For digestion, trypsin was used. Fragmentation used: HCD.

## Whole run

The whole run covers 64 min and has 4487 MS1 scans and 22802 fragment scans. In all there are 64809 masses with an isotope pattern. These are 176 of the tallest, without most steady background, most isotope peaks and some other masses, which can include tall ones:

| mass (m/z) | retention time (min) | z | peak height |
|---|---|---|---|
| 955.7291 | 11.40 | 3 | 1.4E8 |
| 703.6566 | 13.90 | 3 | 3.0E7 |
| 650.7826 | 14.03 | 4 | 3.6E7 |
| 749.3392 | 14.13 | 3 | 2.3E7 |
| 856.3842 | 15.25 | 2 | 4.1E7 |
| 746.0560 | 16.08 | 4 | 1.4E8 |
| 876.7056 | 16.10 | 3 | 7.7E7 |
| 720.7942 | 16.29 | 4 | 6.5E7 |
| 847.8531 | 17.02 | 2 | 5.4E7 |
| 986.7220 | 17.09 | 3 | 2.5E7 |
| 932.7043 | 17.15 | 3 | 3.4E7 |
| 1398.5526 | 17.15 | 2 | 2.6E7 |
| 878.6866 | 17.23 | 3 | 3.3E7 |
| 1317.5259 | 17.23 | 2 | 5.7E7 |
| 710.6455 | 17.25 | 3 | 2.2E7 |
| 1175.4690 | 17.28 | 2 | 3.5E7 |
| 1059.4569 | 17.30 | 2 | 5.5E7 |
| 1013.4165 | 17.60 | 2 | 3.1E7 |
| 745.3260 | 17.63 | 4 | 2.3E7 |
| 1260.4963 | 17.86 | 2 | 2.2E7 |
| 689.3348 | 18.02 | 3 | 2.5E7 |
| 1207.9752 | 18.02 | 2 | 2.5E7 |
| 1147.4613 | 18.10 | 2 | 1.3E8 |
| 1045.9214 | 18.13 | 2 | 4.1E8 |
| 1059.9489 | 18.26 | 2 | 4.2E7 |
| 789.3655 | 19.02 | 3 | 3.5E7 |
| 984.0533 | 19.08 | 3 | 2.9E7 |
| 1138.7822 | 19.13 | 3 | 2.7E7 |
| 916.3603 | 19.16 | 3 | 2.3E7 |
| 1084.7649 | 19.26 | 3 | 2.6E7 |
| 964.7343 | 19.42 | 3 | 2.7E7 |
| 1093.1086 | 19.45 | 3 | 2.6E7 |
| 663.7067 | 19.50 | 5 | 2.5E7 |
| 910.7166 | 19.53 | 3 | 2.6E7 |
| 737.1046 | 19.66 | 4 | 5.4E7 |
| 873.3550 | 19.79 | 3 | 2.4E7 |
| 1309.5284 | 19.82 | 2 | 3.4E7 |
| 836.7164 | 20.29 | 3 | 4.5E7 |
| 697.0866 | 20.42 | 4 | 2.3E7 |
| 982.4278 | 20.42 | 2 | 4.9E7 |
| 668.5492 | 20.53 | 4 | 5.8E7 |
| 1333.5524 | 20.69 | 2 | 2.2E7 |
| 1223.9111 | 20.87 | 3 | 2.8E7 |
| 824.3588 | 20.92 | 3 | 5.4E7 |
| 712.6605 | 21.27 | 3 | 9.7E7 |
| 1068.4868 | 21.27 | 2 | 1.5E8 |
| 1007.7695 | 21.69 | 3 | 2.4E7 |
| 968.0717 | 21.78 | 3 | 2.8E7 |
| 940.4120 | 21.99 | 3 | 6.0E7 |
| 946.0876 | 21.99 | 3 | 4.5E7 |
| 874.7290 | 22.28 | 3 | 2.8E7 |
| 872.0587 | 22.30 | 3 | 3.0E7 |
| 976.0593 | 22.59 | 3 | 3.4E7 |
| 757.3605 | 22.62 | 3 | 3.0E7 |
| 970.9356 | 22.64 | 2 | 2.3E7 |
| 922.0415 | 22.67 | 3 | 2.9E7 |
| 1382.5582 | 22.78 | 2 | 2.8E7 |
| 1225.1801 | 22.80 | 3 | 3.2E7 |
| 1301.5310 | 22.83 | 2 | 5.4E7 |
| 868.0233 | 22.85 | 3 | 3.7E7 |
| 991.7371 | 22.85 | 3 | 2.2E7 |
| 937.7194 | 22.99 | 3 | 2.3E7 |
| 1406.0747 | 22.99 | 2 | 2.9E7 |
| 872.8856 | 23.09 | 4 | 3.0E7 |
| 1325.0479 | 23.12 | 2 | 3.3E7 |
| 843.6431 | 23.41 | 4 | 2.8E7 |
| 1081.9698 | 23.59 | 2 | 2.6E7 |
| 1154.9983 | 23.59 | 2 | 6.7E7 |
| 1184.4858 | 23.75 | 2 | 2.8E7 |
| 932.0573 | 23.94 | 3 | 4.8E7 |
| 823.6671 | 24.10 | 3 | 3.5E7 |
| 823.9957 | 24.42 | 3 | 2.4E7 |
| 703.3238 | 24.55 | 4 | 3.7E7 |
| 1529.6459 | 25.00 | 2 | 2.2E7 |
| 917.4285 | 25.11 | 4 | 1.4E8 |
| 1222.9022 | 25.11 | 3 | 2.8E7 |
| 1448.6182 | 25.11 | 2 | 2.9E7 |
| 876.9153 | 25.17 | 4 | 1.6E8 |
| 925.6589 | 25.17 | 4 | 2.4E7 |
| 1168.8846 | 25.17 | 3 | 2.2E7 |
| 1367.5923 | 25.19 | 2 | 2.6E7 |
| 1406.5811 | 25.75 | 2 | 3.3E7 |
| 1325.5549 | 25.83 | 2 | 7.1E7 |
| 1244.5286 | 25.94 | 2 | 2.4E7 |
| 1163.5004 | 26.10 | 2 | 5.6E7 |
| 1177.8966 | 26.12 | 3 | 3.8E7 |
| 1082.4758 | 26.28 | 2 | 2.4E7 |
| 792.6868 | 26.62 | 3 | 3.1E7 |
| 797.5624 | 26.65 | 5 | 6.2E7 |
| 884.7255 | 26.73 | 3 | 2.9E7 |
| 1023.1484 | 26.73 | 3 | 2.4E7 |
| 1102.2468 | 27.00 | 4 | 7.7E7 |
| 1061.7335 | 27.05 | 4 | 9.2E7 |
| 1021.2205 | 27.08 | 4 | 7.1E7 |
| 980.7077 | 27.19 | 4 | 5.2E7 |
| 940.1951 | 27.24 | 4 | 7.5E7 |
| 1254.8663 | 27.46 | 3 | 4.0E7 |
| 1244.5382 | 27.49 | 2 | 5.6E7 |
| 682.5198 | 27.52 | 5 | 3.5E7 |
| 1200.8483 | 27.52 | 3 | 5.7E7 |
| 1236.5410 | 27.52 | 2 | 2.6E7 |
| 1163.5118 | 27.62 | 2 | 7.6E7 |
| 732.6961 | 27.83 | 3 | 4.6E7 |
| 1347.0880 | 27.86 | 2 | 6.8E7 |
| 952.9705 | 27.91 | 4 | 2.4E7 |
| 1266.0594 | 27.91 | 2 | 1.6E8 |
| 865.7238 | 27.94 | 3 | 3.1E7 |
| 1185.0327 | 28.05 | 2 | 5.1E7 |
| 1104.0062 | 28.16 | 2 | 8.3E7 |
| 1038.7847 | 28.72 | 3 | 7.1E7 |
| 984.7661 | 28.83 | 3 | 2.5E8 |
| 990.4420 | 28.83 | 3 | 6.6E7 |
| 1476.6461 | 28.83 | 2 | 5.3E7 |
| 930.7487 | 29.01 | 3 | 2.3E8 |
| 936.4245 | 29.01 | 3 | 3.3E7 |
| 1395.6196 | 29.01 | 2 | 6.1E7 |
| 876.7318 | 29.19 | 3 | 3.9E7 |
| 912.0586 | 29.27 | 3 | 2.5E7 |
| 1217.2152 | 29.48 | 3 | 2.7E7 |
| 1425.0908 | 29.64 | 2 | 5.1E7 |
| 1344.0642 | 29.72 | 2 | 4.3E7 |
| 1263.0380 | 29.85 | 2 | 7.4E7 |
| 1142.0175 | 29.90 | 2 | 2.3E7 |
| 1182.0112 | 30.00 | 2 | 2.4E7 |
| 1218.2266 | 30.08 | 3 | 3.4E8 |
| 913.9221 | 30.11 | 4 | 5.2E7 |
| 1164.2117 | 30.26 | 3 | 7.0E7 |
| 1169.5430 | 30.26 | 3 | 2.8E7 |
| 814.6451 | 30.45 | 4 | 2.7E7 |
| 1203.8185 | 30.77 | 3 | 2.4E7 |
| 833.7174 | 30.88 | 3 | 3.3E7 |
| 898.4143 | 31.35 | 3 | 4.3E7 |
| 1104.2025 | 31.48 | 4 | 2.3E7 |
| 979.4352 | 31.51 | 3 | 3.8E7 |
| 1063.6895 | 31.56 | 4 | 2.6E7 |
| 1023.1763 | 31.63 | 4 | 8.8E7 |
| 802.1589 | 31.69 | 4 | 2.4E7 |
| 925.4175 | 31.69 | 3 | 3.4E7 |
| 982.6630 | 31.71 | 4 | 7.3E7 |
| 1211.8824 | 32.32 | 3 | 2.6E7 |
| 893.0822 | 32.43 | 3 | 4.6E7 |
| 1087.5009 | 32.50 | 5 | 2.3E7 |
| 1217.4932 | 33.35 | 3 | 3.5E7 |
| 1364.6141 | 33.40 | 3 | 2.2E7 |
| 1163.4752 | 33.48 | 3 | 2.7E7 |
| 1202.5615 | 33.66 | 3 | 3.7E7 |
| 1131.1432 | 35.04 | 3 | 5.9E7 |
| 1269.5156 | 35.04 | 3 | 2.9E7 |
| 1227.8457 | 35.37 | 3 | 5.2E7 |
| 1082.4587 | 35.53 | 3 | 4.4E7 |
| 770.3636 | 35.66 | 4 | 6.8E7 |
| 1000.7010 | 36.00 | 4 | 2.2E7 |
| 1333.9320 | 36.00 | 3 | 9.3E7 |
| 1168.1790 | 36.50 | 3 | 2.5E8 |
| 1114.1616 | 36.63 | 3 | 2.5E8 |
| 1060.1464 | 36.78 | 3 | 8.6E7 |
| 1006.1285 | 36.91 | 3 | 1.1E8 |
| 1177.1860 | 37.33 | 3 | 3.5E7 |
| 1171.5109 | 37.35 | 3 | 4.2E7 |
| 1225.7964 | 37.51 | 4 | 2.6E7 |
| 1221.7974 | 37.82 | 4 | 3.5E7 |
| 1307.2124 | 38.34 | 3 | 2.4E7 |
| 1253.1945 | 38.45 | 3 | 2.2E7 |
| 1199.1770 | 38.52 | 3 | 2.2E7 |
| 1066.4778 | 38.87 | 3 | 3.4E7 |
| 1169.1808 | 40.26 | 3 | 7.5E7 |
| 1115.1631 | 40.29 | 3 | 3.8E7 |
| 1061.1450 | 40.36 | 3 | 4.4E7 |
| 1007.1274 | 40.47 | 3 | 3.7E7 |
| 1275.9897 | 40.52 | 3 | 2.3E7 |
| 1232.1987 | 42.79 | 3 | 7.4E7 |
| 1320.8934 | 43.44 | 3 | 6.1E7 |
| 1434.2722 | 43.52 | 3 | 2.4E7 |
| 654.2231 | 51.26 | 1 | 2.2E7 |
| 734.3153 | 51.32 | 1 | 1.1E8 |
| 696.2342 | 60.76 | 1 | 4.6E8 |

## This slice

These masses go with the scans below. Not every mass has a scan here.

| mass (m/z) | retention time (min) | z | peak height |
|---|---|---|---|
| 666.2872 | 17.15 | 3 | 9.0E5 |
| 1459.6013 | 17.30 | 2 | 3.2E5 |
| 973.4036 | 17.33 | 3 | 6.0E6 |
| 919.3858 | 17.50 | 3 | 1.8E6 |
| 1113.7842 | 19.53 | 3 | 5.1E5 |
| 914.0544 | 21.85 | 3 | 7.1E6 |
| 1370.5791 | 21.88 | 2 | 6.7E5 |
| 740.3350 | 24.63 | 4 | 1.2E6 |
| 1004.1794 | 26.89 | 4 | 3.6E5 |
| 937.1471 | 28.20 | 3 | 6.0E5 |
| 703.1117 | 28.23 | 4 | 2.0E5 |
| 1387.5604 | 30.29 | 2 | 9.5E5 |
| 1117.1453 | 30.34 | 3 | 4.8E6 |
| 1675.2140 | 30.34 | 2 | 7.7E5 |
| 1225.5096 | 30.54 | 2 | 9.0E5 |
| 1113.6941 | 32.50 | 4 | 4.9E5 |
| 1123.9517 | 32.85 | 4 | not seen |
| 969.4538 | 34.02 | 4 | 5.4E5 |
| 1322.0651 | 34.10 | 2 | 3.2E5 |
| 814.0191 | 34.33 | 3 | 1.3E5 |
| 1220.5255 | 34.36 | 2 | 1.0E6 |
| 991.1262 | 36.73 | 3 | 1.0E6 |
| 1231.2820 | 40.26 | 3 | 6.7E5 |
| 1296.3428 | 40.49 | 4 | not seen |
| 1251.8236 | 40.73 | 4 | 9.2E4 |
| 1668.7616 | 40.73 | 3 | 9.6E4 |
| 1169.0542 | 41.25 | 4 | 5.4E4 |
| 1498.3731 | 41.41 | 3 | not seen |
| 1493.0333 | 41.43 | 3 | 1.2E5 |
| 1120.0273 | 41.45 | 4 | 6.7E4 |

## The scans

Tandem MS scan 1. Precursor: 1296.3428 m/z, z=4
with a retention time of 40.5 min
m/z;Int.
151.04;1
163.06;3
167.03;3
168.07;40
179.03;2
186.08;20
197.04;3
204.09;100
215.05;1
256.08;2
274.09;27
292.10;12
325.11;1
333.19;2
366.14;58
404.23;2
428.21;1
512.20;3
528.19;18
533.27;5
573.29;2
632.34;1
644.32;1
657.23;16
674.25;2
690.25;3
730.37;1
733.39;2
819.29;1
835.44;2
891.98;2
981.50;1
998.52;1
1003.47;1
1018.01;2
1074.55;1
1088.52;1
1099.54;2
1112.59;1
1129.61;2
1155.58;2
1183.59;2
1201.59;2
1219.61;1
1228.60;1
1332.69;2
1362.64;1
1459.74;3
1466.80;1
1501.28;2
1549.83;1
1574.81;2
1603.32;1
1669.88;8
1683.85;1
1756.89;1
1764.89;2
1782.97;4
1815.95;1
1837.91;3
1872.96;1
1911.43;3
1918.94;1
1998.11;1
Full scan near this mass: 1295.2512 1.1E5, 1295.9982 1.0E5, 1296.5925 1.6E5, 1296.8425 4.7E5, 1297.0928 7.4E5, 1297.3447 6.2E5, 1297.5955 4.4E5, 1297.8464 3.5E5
Explained peaks: none
ID: unassigned

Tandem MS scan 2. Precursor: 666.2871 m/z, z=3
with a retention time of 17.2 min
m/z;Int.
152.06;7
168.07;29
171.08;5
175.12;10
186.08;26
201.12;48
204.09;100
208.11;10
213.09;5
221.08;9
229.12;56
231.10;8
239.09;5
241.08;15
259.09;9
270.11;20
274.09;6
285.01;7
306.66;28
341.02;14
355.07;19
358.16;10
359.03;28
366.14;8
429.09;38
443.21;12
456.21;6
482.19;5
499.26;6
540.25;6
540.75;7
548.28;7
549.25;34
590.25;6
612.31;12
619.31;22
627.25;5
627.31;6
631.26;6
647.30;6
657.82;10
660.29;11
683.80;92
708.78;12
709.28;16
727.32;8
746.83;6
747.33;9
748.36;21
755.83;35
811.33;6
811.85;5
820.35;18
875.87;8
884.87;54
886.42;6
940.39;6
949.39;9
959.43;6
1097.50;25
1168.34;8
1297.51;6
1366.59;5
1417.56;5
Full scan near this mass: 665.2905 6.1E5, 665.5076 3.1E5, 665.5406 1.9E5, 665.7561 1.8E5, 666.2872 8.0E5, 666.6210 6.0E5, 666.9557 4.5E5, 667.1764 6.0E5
Explained peaks: y1 = 175.12; y5 = 548.28; y6 = 619.31; y7 = 748.36; y8++ = 443.21; y10 = 1097.50; y10++ = 549.25; y13 = 1366.59; y13++ = 683.80; y14++ = 727.32; y15++ = 755.83; y16++ = 820.35; y17++ = 884.87; y17+++ = 590.25; y18++ = 949.39; b2 = 229.12; b3 = 358.16; b6 = 631.26; y10-H2O++ = 540.25; y15-H2O++ = 746.83; y17-H2O++ = 875.87; y18-H2O++ = 940.39; a2 = 201.12; precursor-H2O+++ = 660.29; internal-DP = 213.09; internal-EE-CO = 231.10; internal-EE-H2O = 241.08; internal-EE = 259.09; internal-PGD = 270.11; internal-PGDPD = 482.19; y10-H2O++ iso1 = 540.75; y15-H2O++ iso1 = 747.33
ID: VEEEGSPGDPDHEASTQGR
Match probability: 0.99

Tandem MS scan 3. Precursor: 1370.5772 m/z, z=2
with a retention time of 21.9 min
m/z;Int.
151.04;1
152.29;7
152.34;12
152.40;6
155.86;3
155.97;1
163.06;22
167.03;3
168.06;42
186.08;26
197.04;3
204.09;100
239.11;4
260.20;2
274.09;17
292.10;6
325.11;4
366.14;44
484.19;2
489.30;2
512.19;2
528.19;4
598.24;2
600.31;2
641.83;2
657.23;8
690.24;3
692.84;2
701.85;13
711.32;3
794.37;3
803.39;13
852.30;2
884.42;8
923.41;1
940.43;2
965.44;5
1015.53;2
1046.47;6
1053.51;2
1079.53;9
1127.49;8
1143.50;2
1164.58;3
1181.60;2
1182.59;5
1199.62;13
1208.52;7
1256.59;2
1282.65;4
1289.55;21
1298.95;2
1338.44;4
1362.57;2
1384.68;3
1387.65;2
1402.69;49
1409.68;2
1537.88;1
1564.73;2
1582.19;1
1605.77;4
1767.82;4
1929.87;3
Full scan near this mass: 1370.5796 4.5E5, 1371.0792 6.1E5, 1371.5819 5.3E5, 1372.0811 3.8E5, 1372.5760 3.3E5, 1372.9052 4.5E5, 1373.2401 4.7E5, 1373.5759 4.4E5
Explained peaks: y2 = 260.20; y4 = 489.30; b2 = 239.11; b4 = 484.19; b5 = 598.24; b6 = 711.32; b8 = 940.43; b9 = 1053.51; oxonium HexNAc-2H2O = 168.06; oxonium HexNAc-H2O = 186.08; oxonium HexNAc = 204.09; oxonium HexHexNAc = 366.14; oxonium Hex2HexNAc = 528.19; Y0++ = 600.31; Y1++ = 701.85; Y2++ = 803.39; Y3++ = 884.42; Y4++ = 965.44; Y5++ = 1046.47; Y0 = 1199.62; Y1 = 1402.69; Y2 = 1605.77; Y3 = 1767.82; Y4 = 1929.87
ID: HTNMNLTQLK plus an N-glycan near 1541 Da; its composition is open
Match probability: 0.90

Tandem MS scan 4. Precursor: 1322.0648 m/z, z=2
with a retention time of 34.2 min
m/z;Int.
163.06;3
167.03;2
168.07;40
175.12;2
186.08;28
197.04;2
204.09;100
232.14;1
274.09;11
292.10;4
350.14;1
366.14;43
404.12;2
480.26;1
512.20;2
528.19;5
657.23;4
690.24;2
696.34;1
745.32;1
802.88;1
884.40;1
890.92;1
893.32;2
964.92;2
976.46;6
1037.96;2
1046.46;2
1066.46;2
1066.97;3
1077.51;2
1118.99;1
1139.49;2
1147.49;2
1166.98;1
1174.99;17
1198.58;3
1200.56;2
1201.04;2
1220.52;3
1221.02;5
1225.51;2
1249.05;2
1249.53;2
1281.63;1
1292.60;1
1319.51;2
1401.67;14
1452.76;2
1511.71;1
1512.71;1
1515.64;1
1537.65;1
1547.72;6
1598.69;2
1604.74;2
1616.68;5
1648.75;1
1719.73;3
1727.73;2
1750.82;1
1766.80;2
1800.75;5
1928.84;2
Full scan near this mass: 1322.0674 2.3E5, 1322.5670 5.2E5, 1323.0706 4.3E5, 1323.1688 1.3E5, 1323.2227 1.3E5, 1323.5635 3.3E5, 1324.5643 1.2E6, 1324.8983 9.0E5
Explained peaks: y3 = 480.26; y5 = 696.34; oxonium HexNAc-2H2O = 168.07; oxonium HexNAc-H2O = 186.08; oxonium HexNAc = 204.09; oxonium HexHexNAc = 366.14; oxonium HexHexNAcFuc = 512.20; oxonium Hex2HexNAc = 528.19; Y2++ = 802.88; Y4++ = 964.92; Y0 = 1198.58; Y1 = 1401.67; Y1+Fuc = 1547.72; Y2 = 1604.74; Y2+Fuc = 1750.82; Y3 = 1766.80; Y4 = 1928.84
ID: FQNITDFWK carrying about 1445 Da of N-glycan of unsettled composition
Match probability: 0.90

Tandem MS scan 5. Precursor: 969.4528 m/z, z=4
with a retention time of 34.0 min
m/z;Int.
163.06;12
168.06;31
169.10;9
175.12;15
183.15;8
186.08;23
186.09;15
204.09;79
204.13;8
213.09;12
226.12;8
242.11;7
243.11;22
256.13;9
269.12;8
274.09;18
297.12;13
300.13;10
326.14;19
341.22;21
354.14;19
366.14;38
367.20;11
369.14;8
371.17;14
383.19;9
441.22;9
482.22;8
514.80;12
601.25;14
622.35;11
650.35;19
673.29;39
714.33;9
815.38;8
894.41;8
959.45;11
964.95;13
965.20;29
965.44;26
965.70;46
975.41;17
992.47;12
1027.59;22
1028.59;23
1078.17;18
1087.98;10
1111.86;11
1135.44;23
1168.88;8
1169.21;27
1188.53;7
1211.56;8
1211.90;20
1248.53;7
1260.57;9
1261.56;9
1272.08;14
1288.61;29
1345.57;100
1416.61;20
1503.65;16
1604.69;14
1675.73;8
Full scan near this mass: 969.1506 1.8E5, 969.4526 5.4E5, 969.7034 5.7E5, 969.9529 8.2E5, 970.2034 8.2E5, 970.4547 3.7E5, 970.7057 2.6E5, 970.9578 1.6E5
Explained peaks: y1 = 175.12; y3 = 441.22; y4 = 601.25; y5 = 714.33; y6 = 815.38; y7 = 975.41; y8 = 1135.44; y9 = 1248.53; y10 = 1345.57; y10++ = 673.29; y11 = 1416.61; y12 = 1503.65; y13 = 1604.69; y14 = 1675.73; y19++ = 1087.98; y23++ = 1272.08; y26+++ = 959.45; y30+++ = 1078.17; y31+++ = 1111.86; y33+++ = 1168.88; y35+++ = 1211.56; b3 = 243.11; b4 = 300.13; b5 = 371.17; b5-NH3 = 354.14; precursor-H2O++++ = 964.95; precursor-NH3++++ = 965.20; internal-PA = 169.10; internal-GQ = 186.09; internal-PD = 213.09; internal-PAS = 256.13; precursor-NH3++++ iso1 = 965.44; precursor-NH3++++ iso2 = 965.70; y33+++ iso1 = 1169.21; y35+++ iso1 = 1211.90
ID: GGQGAGNTGGLEPVHPASLPDSSLATSAPLC(cam)C(cam)TLC(cam)HER
Match probability: 0.99

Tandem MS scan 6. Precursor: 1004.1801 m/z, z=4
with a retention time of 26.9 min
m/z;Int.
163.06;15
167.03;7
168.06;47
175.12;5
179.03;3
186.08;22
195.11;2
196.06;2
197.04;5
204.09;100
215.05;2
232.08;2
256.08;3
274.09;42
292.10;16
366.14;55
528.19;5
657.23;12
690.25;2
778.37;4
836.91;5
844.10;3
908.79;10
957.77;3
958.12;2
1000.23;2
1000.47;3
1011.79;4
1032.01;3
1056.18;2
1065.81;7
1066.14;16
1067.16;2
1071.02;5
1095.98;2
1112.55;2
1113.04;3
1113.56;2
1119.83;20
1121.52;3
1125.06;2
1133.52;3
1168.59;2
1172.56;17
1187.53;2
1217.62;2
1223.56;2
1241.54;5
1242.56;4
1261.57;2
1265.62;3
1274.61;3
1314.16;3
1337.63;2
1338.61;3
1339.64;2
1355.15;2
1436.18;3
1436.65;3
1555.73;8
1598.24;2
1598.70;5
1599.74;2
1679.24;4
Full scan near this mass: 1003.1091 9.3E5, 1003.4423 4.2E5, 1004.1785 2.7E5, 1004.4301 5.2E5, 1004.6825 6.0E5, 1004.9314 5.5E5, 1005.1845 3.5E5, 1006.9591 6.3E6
Explained peaks: none
ID: unidentified

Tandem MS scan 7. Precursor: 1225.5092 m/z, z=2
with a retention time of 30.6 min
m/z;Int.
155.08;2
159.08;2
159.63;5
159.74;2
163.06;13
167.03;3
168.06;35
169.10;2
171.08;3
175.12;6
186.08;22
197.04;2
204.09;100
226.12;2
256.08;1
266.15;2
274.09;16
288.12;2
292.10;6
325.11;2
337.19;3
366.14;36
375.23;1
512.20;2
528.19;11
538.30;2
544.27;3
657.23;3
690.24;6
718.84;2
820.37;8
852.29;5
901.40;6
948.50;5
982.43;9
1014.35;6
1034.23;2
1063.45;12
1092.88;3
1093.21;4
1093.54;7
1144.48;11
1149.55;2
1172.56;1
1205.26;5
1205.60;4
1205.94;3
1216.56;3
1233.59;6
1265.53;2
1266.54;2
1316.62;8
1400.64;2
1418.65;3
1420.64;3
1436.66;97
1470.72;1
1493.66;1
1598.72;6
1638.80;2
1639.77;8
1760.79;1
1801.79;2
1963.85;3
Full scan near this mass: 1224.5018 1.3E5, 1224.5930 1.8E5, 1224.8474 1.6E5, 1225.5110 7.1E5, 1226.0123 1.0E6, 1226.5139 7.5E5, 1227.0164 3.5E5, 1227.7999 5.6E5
Explained peaks: y1 = 175.12; y3 = 375.23; y4 = 538.30; b2 = 159.08; b3 = 288.12; oxonium HexNAc-2H2O = 168.06; oxonium HexNAc-H2O = 186.08; oxonium HexNAc = 204.09; oxonium HexHexNAc = 366.14; oxonium Hex2HexNAc = 528.19; Y1++ = 718.84; Y2++ = 820.37; Y3++ = 901.40; Y4++ = 982.43; Y5++ = 1063.45; Y0 = 1233.59; Y1 = 1436.66; Y3 = 1801.79; Y4 = 1963.85
ID: SAEFFNYTVR plus an N-glycan near 1216 Da; its composition is open
Match probability: 0.90

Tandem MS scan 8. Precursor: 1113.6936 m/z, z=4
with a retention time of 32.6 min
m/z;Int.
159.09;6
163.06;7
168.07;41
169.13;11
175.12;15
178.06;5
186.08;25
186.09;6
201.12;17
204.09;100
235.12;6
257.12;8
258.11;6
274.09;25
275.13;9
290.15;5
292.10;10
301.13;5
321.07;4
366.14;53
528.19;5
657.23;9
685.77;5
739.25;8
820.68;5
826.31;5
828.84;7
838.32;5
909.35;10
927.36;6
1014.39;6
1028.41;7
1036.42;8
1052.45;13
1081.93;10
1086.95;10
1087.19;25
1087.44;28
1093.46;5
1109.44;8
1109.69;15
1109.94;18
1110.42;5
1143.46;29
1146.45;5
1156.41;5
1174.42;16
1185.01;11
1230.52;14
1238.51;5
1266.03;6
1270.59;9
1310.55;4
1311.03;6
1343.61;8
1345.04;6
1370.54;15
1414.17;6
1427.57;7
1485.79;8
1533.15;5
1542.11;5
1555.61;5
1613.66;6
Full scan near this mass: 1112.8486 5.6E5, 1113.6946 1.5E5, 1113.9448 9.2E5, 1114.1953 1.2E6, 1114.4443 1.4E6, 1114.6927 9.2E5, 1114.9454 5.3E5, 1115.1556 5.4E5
Explained peaks: none
ID: no reliable match

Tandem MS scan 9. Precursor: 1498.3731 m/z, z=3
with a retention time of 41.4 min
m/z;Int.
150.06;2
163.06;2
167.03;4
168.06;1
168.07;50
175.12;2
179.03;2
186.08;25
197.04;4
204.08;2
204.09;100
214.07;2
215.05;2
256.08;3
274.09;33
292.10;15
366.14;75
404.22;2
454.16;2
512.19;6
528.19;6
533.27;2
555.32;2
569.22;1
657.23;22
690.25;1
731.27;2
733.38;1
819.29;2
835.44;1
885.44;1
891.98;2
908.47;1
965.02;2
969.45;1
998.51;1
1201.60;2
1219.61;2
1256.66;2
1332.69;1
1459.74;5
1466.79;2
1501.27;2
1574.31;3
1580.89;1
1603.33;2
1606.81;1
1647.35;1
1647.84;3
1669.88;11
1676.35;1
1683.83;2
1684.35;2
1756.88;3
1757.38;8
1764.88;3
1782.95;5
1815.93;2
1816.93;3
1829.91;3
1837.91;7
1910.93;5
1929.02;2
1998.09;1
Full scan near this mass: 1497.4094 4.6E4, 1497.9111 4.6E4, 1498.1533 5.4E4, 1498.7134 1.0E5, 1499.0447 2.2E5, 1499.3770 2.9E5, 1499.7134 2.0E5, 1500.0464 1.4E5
Explained peaks: y1 = 175.12; y4 = 404.22; y5 = 533.27; y7 = 733.38; y12 = 1256.66; y14 = 1466.79; b9-H2O = 885.44; b10-H2O = 998.51; oxonium HexNAc-2H2O = 168.07; oxonium HexNAc-H2O = 186.08; oxonium HexNAc = 204.09; oxonium NeuAc-H2O = 274.09; oxonium NeuAc = 292.10; oxonium HexHexNAc = 366.14; oxonium HexHexNAcFuc = 512.19; oxonium Hex2HexNAc = 528.19; oxonium HexHexNAcNeuAc = 657.23; Y2++ = 1501.27; Y2+Fuc++ = 1574.31
ID: EANLTSSVTILPLPLQNATVEAGTR with an N-glycan of composition HexNAc4Hex4Fuc1NeuAc1 (+1897.682 Da) (unlocalised)
Match probability: 0.90

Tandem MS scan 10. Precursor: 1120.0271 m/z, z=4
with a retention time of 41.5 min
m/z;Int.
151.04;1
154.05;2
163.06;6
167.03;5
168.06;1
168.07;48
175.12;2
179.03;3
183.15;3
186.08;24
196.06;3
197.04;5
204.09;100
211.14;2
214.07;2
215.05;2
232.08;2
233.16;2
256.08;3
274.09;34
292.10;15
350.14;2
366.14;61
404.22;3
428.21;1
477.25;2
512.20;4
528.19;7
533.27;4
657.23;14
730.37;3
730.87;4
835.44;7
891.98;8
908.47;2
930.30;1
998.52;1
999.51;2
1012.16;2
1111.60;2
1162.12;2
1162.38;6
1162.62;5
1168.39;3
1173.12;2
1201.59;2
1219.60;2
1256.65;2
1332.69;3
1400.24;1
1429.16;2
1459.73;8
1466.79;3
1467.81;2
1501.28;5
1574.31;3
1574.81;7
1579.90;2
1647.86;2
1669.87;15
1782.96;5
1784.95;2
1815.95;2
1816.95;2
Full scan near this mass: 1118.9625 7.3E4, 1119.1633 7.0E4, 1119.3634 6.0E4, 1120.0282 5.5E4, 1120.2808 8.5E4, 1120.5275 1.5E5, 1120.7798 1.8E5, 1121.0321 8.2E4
Explained peaks: y1 = 175.12; y4 = 404.22; y5 = 533.27; y12 = 1256.65; y14 = 1466.79; b4 = 428.21; b10-H2O = 998.52; b11-H2O = 1111.60; oxonium HexNAc-2H2O = 168.07; oxonium HexNAc-H2O = 186.08; oxonium HexNAc = 204.09; oxonium NeuAc-H2O = 274.09; oxonium NeuAc = 292.10; oxonium HexHexNAc = 366.14; oxonium HexHexNAcFuc = 512.20; oxonium Hex2HexNAc = 528.19; oxonium HexHexNAcNeuAc = 657.23; Y2++ = 1501.28; Y2+Fuc++ = 1574.31; internal-LP-CO = 183.15; internal-LP = 211.14; b10-H2O iso1 = 999.51; Y2+Fuc++ iso1 = 1574.81
ID: EANLTSSVTILPLPLQNATVEAGTR, glycosylated (about 1882 Da of glycan, composition uncertain)
Match probability: 0.90

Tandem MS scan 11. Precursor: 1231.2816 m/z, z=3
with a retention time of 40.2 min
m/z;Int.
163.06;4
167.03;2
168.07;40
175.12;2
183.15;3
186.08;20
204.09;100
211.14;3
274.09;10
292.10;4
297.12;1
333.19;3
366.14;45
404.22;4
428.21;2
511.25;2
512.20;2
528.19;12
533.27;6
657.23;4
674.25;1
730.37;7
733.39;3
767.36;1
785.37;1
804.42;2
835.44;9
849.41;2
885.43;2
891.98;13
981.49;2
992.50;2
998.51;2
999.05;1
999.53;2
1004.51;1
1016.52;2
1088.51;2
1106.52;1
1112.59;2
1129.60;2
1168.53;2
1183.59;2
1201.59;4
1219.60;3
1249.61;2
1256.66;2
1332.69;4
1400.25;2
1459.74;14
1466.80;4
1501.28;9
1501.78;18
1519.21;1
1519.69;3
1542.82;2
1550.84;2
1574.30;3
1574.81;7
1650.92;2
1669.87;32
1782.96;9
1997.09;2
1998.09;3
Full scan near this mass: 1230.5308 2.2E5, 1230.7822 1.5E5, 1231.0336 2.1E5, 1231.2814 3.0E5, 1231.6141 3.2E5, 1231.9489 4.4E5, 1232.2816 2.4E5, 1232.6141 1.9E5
Explained peaks: none
ID: no reliable match

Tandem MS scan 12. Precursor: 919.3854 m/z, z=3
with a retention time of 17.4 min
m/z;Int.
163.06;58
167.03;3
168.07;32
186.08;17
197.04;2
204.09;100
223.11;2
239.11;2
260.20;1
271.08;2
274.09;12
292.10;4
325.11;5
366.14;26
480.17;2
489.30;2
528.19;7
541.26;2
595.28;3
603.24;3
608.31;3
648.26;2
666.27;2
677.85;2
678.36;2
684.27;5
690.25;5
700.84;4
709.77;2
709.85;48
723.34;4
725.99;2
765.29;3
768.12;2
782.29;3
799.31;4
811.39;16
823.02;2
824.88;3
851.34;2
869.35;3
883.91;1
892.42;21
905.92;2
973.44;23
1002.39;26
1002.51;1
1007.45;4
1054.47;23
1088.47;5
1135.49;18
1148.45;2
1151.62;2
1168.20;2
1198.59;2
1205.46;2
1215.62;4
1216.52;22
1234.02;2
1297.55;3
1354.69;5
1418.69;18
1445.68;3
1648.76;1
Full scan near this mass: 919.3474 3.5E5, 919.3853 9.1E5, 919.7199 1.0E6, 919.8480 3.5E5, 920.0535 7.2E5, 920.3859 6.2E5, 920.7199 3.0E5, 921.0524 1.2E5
Explained peaks: y2 = 260.20; y4 = 489.30; b2 = 239.11; oxonium HexNAc-2H2O = 168.07; oxonium HexNAc-H2O = 186.08; oxonium HexNAc = 204.09; oxonium HexHexNAc = 366.14; oxonium Hex2HexNAc = 528.19; Y2+++ = 541.26; Y3+++ = 595.28; Y0++ = 608.31; Y1++ = 709.85; Y2++ = 811.39; Y3++ = 892.42; Y4++ = 973.44; Y5++ = 1054.47; Y0 = 1215.62; Y1 = 1418.69
ID: HTNM(ox)NLTQLK plus an N-glycan near 1541 Da; its composition is open
Match probability: 0.90

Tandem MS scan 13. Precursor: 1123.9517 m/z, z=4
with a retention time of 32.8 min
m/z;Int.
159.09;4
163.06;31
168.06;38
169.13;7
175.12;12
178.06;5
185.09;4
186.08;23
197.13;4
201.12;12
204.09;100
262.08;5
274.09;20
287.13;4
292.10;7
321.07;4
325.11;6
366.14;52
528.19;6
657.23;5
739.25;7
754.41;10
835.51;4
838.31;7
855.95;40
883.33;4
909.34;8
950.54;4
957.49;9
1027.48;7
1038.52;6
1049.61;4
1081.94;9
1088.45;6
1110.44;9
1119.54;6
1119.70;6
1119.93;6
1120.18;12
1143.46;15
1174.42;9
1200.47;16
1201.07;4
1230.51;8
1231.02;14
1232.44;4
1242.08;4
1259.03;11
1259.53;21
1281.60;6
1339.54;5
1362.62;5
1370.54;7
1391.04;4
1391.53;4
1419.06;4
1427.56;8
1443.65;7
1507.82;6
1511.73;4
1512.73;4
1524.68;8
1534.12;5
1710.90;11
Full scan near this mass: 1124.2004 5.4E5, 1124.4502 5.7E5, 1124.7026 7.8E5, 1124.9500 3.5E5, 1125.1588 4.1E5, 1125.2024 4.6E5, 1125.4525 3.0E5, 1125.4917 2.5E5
Explained peaks: y1 = 175.12; y5 = 739.25; y6 = 838.31; y7 = 909.34; y9 = 1200.47; y17++ = 1081.94; y18++ = 1110.44; y21++ = 1259.03; y23++ = 1419.06; b10 = 1174.42; b12 = 1370.54; b13 = 1427.56; a2 = 201.12; precursor-NH3++++ = 1119.70; W immonium = 159.09; y21++ iso1 = 1259.53
ID: DIGC(cam)DQHTSC(cam)PVGQTC(cam)C(cam)PSLGGSWAC(cam)C(cam)QLPH(cam)AVC(cam)C(cam)EDR
Match probability: 0.30
Close rivals: something unlisted (0.70)

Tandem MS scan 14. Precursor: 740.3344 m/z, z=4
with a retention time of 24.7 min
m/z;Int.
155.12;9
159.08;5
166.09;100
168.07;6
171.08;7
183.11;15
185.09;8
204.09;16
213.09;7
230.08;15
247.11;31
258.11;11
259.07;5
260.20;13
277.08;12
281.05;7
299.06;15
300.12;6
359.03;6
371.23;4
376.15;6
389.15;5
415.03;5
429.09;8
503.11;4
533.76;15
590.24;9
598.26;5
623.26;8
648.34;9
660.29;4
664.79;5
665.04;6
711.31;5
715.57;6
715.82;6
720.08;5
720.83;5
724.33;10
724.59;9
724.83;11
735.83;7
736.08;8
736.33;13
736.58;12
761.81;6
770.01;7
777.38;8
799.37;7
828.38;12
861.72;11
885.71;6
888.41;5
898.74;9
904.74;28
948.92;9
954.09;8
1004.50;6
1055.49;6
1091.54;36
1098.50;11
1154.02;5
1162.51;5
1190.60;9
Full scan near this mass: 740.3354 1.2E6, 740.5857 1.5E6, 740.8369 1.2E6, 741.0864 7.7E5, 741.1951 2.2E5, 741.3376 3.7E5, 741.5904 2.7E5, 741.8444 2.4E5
Explained peaks: y2 = 260.20; y5 = 648.34; y6 = 777.38; y8 = 1004.50; y9 = 1091.54; y10 = 1190.60; y19++ = 1098.50; y23+++ = 861.72; y24+++ = 904.74; b2 = 247.11; b3 = 376.15; b16+++ = 590.24; b17+++ = 623.26; y3-H2O = 371.23; y7-NH3 = 888.41; y20-NH3++ = 1154.02; b2-CH4SO = 183.11; precursor-CH4SO++++ = 724.33; precursor-H2O++++ = 735.83; precursor-NH3++++ = 736.08; internal-QEM = 389.15; precursor-CH4SO++++ iso1 = 724.59; precursor-CH4SO++++ iso2 = 724.83; precursor-NH3++++ iso1 = 736.33
ID: VM(ox)ETSAQSSGDHQEQHVSVQEMQELK
Match probability: 0.90

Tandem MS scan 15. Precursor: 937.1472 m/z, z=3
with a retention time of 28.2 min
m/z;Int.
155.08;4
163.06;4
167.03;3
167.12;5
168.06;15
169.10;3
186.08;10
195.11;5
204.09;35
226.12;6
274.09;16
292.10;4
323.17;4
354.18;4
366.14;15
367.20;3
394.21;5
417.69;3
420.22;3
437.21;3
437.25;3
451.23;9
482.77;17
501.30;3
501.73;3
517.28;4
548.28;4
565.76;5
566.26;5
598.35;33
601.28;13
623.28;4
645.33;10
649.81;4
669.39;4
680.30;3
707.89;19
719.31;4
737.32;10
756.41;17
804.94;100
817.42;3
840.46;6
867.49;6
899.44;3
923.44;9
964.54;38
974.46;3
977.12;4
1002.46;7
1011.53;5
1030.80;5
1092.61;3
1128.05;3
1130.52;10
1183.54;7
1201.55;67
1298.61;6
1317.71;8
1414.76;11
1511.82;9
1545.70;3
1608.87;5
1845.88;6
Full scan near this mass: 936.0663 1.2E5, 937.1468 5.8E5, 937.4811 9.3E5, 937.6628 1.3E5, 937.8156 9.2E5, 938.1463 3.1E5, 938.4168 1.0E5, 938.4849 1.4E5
Explained peaks: y5 = 501.30; y6 = 598.35; y7 = 669.39; y9 = 867.49; y10 = 964.54; y10++ = 482.77; y11 = 1092.61; y13 = 1317.71; y14 = 1414.76; y14++ = 707.89; y15 = 1511.82; y15++ = 756.41; y16 = 1608.87; y16++ = 804.94; y17++ = 840.46; b2 = 155.08; b6 = 437.21; b8 = 623.28; b9 = 680.30; b10 = 737.32; b13 = 1002.46; b14 = 1130.52; b15 = 1201.55; b16 = 1298.61; b21 = 1845.88; b10-H2O = 719.31; b15-H2O = 1183.54; a13 = 974.46; internal-PP-CO = 167.12; internal-PA = 169.10; internal-PP = 195.11; internal-PQ = 226.12; internal-PPQ = 323.17; internal-PQQ = 354.18; internal-PPTA = 367.20; internal-PPAQ = 394.21; internal-PPPQ = 420.22; internal-PPQQ = 451.23; internal-PPPPQ = 517.28; internal-PPPQQ = 548.28; internal-PPPPQQ = 645.33
ID: GPPGGAGEGGPPAQAPPPPQQPPTAPPSGLK
Match probability: 0.95

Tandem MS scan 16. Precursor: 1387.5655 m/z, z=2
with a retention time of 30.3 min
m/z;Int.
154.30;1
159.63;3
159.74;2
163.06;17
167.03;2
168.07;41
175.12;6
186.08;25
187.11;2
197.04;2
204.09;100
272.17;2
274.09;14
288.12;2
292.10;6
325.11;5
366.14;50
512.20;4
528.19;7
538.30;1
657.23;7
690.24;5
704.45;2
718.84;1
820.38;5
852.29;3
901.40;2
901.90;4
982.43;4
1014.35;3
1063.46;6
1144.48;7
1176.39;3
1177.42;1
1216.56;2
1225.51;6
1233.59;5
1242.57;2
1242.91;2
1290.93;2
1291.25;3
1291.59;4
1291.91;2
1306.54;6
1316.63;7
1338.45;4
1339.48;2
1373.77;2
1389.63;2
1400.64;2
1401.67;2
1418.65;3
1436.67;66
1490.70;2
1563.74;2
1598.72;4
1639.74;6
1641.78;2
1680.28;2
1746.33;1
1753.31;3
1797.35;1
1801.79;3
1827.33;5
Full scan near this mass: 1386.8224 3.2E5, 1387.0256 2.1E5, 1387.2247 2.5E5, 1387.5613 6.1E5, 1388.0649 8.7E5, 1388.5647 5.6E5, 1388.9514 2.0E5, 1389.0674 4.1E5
Explained peaks: y1 = 175.12; y4 = 538.30; b3 = 288.12; oxonium HexNAc-2H2O = 168.07; oxonium HexNAc-H2O = 186.08; oxonium HexNAc = 204.09; oxonium HexHexNAc = 366.14; oxonium Hex2HexNAc = 528.19; Y1++ = 718.84; Y2++ = 820.38; Y3++ = 901.40; Y4++ = 982.43; Y5++ = 1063.46; Y0 = 1233.59; Y1 = 1436.67; Y2 = 1639.74; Y3 = 1801.79; Y3++ iso1 = 901.90
ID: SAEFFNYTVR carrying about 1541 Da of N-glycan of unsettled composition
Match probability: 0.90

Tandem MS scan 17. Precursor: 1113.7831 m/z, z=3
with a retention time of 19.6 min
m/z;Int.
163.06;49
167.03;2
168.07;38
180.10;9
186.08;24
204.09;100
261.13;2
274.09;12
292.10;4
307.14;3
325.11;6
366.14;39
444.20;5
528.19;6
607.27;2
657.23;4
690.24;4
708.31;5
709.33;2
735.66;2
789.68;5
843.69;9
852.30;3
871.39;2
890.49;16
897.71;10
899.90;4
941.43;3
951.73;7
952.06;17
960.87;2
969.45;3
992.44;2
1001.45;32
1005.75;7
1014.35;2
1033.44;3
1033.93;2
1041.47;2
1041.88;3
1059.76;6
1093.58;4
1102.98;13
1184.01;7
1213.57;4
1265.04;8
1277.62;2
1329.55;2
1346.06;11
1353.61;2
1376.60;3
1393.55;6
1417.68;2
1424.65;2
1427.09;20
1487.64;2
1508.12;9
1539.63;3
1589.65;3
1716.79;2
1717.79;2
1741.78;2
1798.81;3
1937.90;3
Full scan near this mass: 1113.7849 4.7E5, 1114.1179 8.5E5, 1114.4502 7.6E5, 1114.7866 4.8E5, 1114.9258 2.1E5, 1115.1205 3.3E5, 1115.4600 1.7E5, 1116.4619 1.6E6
Explained peaks: y2 = 307.14; y3 = 444.20; y4 = 607.27; y5 = 708.31; b2 = 261.13; oxonium HexNAc-2H2O = 168.07; oxonium HexNAc-H2O = 186.08; oxonium HexNAc = 204.09; oxonium HexHexNAc = 366.14; oxonium Hex2HexNAc = 528.19; Y2+++ = 735.66; Y3+++ = 789.68; Y4+++ = 843.69; Y5+++ = 897.71; Y0++ = 899.90; Y1++ = 1001.45; Y2++ = 1102.98; Y3++ = 1184.01; Y4++ = 1265.04; Y5++ = 1346.06; Y0 = 1798.81
ID: LM(ox)STEASQNITYHC(cam)K with an N-glycan of about 1541 Da, composition not settled
Match probability: 0.90

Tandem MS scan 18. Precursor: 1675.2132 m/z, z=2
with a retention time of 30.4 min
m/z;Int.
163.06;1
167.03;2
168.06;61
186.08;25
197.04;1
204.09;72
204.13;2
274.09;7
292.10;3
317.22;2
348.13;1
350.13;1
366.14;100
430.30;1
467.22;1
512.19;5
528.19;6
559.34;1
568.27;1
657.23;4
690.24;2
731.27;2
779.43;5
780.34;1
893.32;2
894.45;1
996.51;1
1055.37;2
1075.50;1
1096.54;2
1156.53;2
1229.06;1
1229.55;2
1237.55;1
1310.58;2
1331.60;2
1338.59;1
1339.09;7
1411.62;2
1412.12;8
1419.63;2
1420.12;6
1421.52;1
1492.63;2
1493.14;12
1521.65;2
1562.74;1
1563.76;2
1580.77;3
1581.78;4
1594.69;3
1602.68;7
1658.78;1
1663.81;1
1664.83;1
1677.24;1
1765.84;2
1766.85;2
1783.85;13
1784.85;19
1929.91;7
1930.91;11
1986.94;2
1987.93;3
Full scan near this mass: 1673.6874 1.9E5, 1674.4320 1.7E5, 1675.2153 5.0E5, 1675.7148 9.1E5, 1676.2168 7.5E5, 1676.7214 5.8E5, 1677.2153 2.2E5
Explained peaks: y2 = 204.13; y3 = 317.22; y4 = 430.30; y5 = 559.34; y7 = 779.43; y8 = 894.45; y10 = 1096.54; b5-H2O = 467.22; b6-H2O = 568.27; oxonium HexNAc-2H2O = 168.06; oxonium HexNAc-H2O = 186.08; oxonium HexNAc = 204.09; oxonium HexHexNAc = 366.14; oxonium HexHexNAcFuc = 512.19; oxonium Hex2HexNAc = 528.19; Y0 = 1580.77; Y1 = 1783.85; Y1+Fuc = 1929.91; Y2 = 1986.94; internal-GYE = 350.13; Y0 iso1 = 1581.78; Y1 iso1 = 1784.85; Y1+Fuc iso1 = 1930.91; Y2 iso1 = 1987.93
ID: EAGNITTDGYEILGK plus an N-glycan near 1769 Da; its composition is open
Match probability: 0.90

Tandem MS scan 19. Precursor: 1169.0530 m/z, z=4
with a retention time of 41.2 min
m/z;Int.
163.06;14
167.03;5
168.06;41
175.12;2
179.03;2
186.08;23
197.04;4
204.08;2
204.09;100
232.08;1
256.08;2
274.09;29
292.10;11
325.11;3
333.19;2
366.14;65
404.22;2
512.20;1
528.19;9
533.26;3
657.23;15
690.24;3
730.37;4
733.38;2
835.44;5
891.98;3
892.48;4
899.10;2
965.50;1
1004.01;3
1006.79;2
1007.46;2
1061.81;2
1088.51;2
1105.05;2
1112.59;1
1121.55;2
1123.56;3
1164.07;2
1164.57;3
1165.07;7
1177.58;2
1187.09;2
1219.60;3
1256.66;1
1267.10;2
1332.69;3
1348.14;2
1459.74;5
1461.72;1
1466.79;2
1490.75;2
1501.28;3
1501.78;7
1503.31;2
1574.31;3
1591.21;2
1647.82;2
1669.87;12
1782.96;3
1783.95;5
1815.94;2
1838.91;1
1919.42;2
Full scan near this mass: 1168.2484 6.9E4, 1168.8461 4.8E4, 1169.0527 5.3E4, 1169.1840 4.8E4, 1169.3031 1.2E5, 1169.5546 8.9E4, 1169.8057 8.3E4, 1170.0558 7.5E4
Explained peaks: y1 = 175.12; y3 = 333.19; y4 = 404.22; y5 = 533.26; y7 = 733.38; y12 = 1256.66; y14 = 1466.79; b11-NH3 = 1112.59; oxonium HexNAc-2H2O = 168.06; oxonium HexNAc-H2O = 186.08; oxonium HexNAc = 204.09; oxonium HexHexNAc = 366.14; oxonium HexHexNAcFuc = 512.20; oxonium Hex2HexNAc = 528.19; Y2++ = 1501.28; Y2+Fuc++ = 1574.31; Y2++ iso1 = 1501.78
ID: EANLTSSVTILPLPLQNATVEAGTR carrying about 2077 Da of N-glycan of unsettled composition, taking the precursor as the M+1 isotope peak
Match probability: 0.90

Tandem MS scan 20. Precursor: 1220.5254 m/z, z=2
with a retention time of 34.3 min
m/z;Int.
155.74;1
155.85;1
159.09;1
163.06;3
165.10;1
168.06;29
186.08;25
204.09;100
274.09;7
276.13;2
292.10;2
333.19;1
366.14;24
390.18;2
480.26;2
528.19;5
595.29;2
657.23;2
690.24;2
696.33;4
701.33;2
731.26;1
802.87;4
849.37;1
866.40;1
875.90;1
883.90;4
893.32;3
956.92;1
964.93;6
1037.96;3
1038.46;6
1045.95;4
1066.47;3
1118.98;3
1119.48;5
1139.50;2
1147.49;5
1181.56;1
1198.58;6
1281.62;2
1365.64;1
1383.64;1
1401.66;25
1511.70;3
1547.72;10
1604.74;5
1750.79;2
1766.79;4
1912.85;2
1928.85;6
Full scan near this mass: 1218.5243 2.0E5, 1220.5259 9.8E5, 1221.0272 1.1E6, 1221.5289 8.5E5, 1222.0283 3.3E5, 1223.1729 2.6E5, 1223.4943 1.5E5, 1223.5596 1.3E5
Explained peaks: y2 = 333.19; y3 = 480.26; y4 = 595.29; y5 = 696.33; b2 = 276.13; b3 = 390.18; b7 = 866.40; b7-NH3 = 849.37; oxonium HexNAc-2H2O = 168.06; oxonium HexNAc-H2O = 186.08; oxonium HexNAc = 204.09; oxonium HexHexNAc = 366.14; oxonium Hex2HexNAc = 528.19; Y2++ = 802.87; Y2+Fuc++ = 875.90; Y3++ = 883.90; Y4++ = 964.93; Y5++ = 1045.95; Y0 = 1198.58; Y1 = 1401.66; Y1+Fuc = 1547.72; Y2 = 1604.74; Y2+Fuc = 1750.79; Y3 = 1766.79; Y4 = 1928.85; W immonium = 159.09
ID: FQNITDFWK carrying about 1241 Da of N-glycan of unsettled composition
Match probability: 0.90

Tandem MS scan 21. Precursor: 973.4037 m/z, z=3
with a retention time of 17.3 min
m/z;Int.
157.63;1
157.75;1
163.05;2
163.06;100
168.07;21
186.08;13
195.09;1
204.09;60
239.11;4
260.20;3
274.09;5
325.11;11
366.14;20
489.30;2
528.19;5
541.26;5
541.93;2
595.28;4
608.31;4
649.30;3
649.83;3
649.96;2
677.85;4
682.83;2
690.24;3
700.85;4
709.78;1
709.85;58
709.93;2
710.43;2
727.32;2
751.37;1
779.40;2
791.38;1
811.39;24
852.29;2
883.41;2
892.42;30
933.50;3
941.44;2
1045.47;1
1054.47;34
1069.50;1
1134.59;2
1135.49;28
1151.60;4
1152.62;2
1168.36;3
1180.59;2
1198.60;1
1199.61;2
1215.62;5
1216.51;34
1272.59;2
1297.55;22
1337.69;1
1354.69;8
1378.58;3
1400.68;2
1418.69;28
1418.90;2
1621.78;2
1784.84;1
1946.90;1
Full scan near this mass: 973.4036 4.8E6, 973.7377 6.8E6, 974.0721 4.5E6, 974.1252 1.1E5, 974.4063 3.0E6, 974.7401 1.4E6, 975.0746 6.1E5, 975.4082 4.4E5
Explained peaks: y2 = 260.20; y4 = 489.30; b2 = 239.11; b6 = 727.32; b9 = 1069.50; oxonium HexNAc-2H2O = 168.07; oxonium HexNAc-H2O = 186.08; oxonium HexNAc = 204.09; oxonium HexHexNAc = 366.14; oxonium Hex2HexNAc = 528.19; Y2+++ = 541.26; Y3+++ = 595.28; Y0++ = 608.31; Y4+++ = 649.30; Y1++ = 709.85; Y2++ = 811.39; Y3++ = 892.42; Y5++ = 1054.47; Y0 = 1215.62; Y1 = 1418.69; Y2 = 1621.78
ID: HTNM(ox)NLTQLK plus an N-glycan near 1703 Da; its composition is open
Match probability: 0.90

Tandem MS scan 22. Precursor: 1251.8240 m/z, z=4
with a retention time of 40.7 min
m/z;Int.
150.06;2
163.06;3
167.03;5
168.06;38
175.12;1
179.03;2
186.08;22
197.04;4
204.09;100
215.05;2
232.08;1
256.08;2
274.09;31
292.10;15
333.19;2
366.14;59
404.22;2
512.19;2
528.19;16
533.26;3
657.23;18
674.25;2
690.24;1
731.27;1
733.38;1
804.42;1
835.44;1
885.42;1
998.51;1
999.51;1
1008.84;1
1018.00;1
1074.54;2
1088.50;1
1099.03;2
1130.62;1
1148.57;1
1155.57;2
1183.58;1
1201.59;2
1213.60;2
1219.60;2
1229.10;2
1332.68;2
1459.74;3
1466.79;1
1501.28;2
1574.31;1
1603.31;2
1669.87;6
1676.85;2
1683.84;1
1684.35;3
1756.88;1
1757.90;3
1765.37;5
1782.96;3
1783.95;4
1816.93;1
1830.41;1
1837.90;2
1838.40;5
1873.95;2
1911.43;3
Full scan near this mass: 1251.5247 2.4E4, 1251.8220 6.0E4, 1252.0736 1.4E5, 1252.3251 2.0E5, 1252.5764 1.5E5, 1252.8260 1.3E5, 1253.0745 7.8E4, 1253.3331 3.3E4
Explained peaks: y1 = 175.12; y3 = 333.19; y4 = 404.22; y5 = 533.26; y7 = 733.38; y8 = 804.42; y14 = 1466.79; b9-H2O = 885.42; b10-H2O = 998.51; oxonium HexNAc-2H2O = 168.06; oxonium HexNAc-H2O = 186.08; oxonium HexNAc = 204.09; oxonium NeuAc-H2O = 274.09; oxonium NeuAc = 292.10; oxonium HexHexNAc = 366.14; oxonium HexHexNAcFuc = 512.19; oxonium Hex2HexNAc = 528.19; oxonium HexHexNAcNeuAc = 657.23; Y2++ = 1501.28; Y2+Fuc++ = 1574.31; b10-H2O iso1 = 999.51
ID: EANLTSSVTILPLPLQNATVEAGTR with an N-glycan of about 2409 Da, composition not settled
Match probability: 0.90

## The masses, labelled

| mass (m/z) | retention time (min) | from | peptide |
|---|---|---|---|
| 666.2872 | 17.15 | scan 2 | VEEEGSPGDPDHEASTQGR |
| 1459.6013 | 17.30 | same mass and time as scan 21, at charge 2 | HTNM(ox)NLTQLK plus an N-glycan near 1703 Da; its composition is open |
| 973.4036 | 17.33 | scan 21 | HTNM(ox)NLTQLK carrying about 1703 Da of N-glycan of unsettled composition |
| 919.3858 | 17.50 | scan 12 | HTNM(ox)NLTQLK carrying about 1541 Da of N-glycan of unsettled composition |
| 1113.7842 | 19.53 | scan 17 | LM(ox)STEASQNITYHC(cam)K, glycosylated (about 1541 Da of glycan, composition uncertain) |
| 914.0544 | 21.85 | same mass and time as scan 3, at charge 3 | HTNMNLTQLK carrying about 1541 Da of N-glycan of unsettled composition |
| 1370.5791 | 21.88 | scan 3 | HTNMNLTQLK carrying about 1541 Da of N-glycan of unsettled composition |
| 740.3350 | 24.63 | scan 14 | VM(ox)ETSAQSSGDHQEQHVSVQEMQELK |
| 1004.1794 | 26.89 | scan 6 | unknown |
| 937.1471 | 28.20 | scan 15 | GPPGGAGEGGPPAQAPPPPQQPPTAPPSGLK |
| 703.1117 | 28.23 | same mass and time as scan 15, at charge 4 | GPPGGAGEGGPPAQAPPPPQQPPTAPPSGLK |
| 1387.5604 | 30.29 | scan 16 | SAEFFNYTVR carrying about 1541 Da of N-glycan of unsettled composition |
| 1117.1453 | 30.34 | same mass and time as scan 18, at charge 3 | EAGNITTDGYEILGK, glycosylated (about 1769 Da of glycan, composition uncertain) |
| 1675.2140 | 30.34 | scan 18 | EAGNITTDGYEILGK plus an N-glycan near 1769 Da; its composition is open |
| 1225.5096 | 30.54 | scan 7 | SAEFFNYTVR, glycosylated (about 1216 Da of glycan, composition uncertain) |
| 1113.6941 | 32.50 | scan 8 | unknown |
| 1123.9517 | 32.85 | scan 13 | DIGC(cam)DQHTSC(cam)PVGQTC(cam)C(cam)PSLGGSWAC(cam)C(cam)QLPH(cam)AVC(cam)C(cam)EDR (only a guess) |
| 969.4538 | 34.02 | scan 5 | GGQGAGNTGGLEPVHPASLPDSSLATSAPLC(cam)C(cam)TLC(cam)HER |
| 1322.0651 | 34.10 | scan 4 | FQNITDFWK with an N-glycan of about 1445 Da, composition not settled |
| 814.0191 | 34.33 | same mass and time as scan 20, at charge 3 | FQNITDFWK, glycosylated (about 1241 Da of glycan, composition uncertain) |
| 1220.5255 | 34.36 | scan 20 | FQNITDFWK, glycosylated (about 1241 Da of glycan, composition uncertain) |
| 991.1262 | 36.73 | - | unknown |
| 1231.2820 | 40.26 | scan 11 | unknown |
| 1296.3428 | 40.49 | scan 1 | unknown |
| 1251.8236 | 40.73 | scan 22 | EANLTSSVTILPLPLQNATVEAGTR, glycosylated (about 2409 Da of glycan, composition uncertain) |
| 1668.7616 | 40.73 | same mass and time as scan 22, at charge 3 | EANLTSSVTILPLPLQNATVEAGTR carrying about 2409 Da of N-glycan of unsettled composition |
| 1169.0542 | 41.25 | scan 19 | EANLTSSVTILPLPLQNATVEAGTR plus an N-glycan near 2077 Da; its composition is open, taking the precursor as the M+1 isotope peak |
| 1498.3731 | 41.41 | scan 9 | EANLTSSVTILPLPLQNATVEAGTR with an N-glycan of composition HexNAc4Hex4Fuc1NeuAc1 (+1897.682 Da); the site is not settled |
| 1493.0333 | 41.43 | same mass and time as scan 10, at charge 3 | EANLTSSVTILPLPLQNATVEAGTR with an N-glycan of about 1882 Da, composition not settled |
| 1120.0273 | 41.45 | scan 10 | EANLTSSVTILPLPLQNATVEAGTR carrying about 1882 Da of N-glycan of unsettled composition |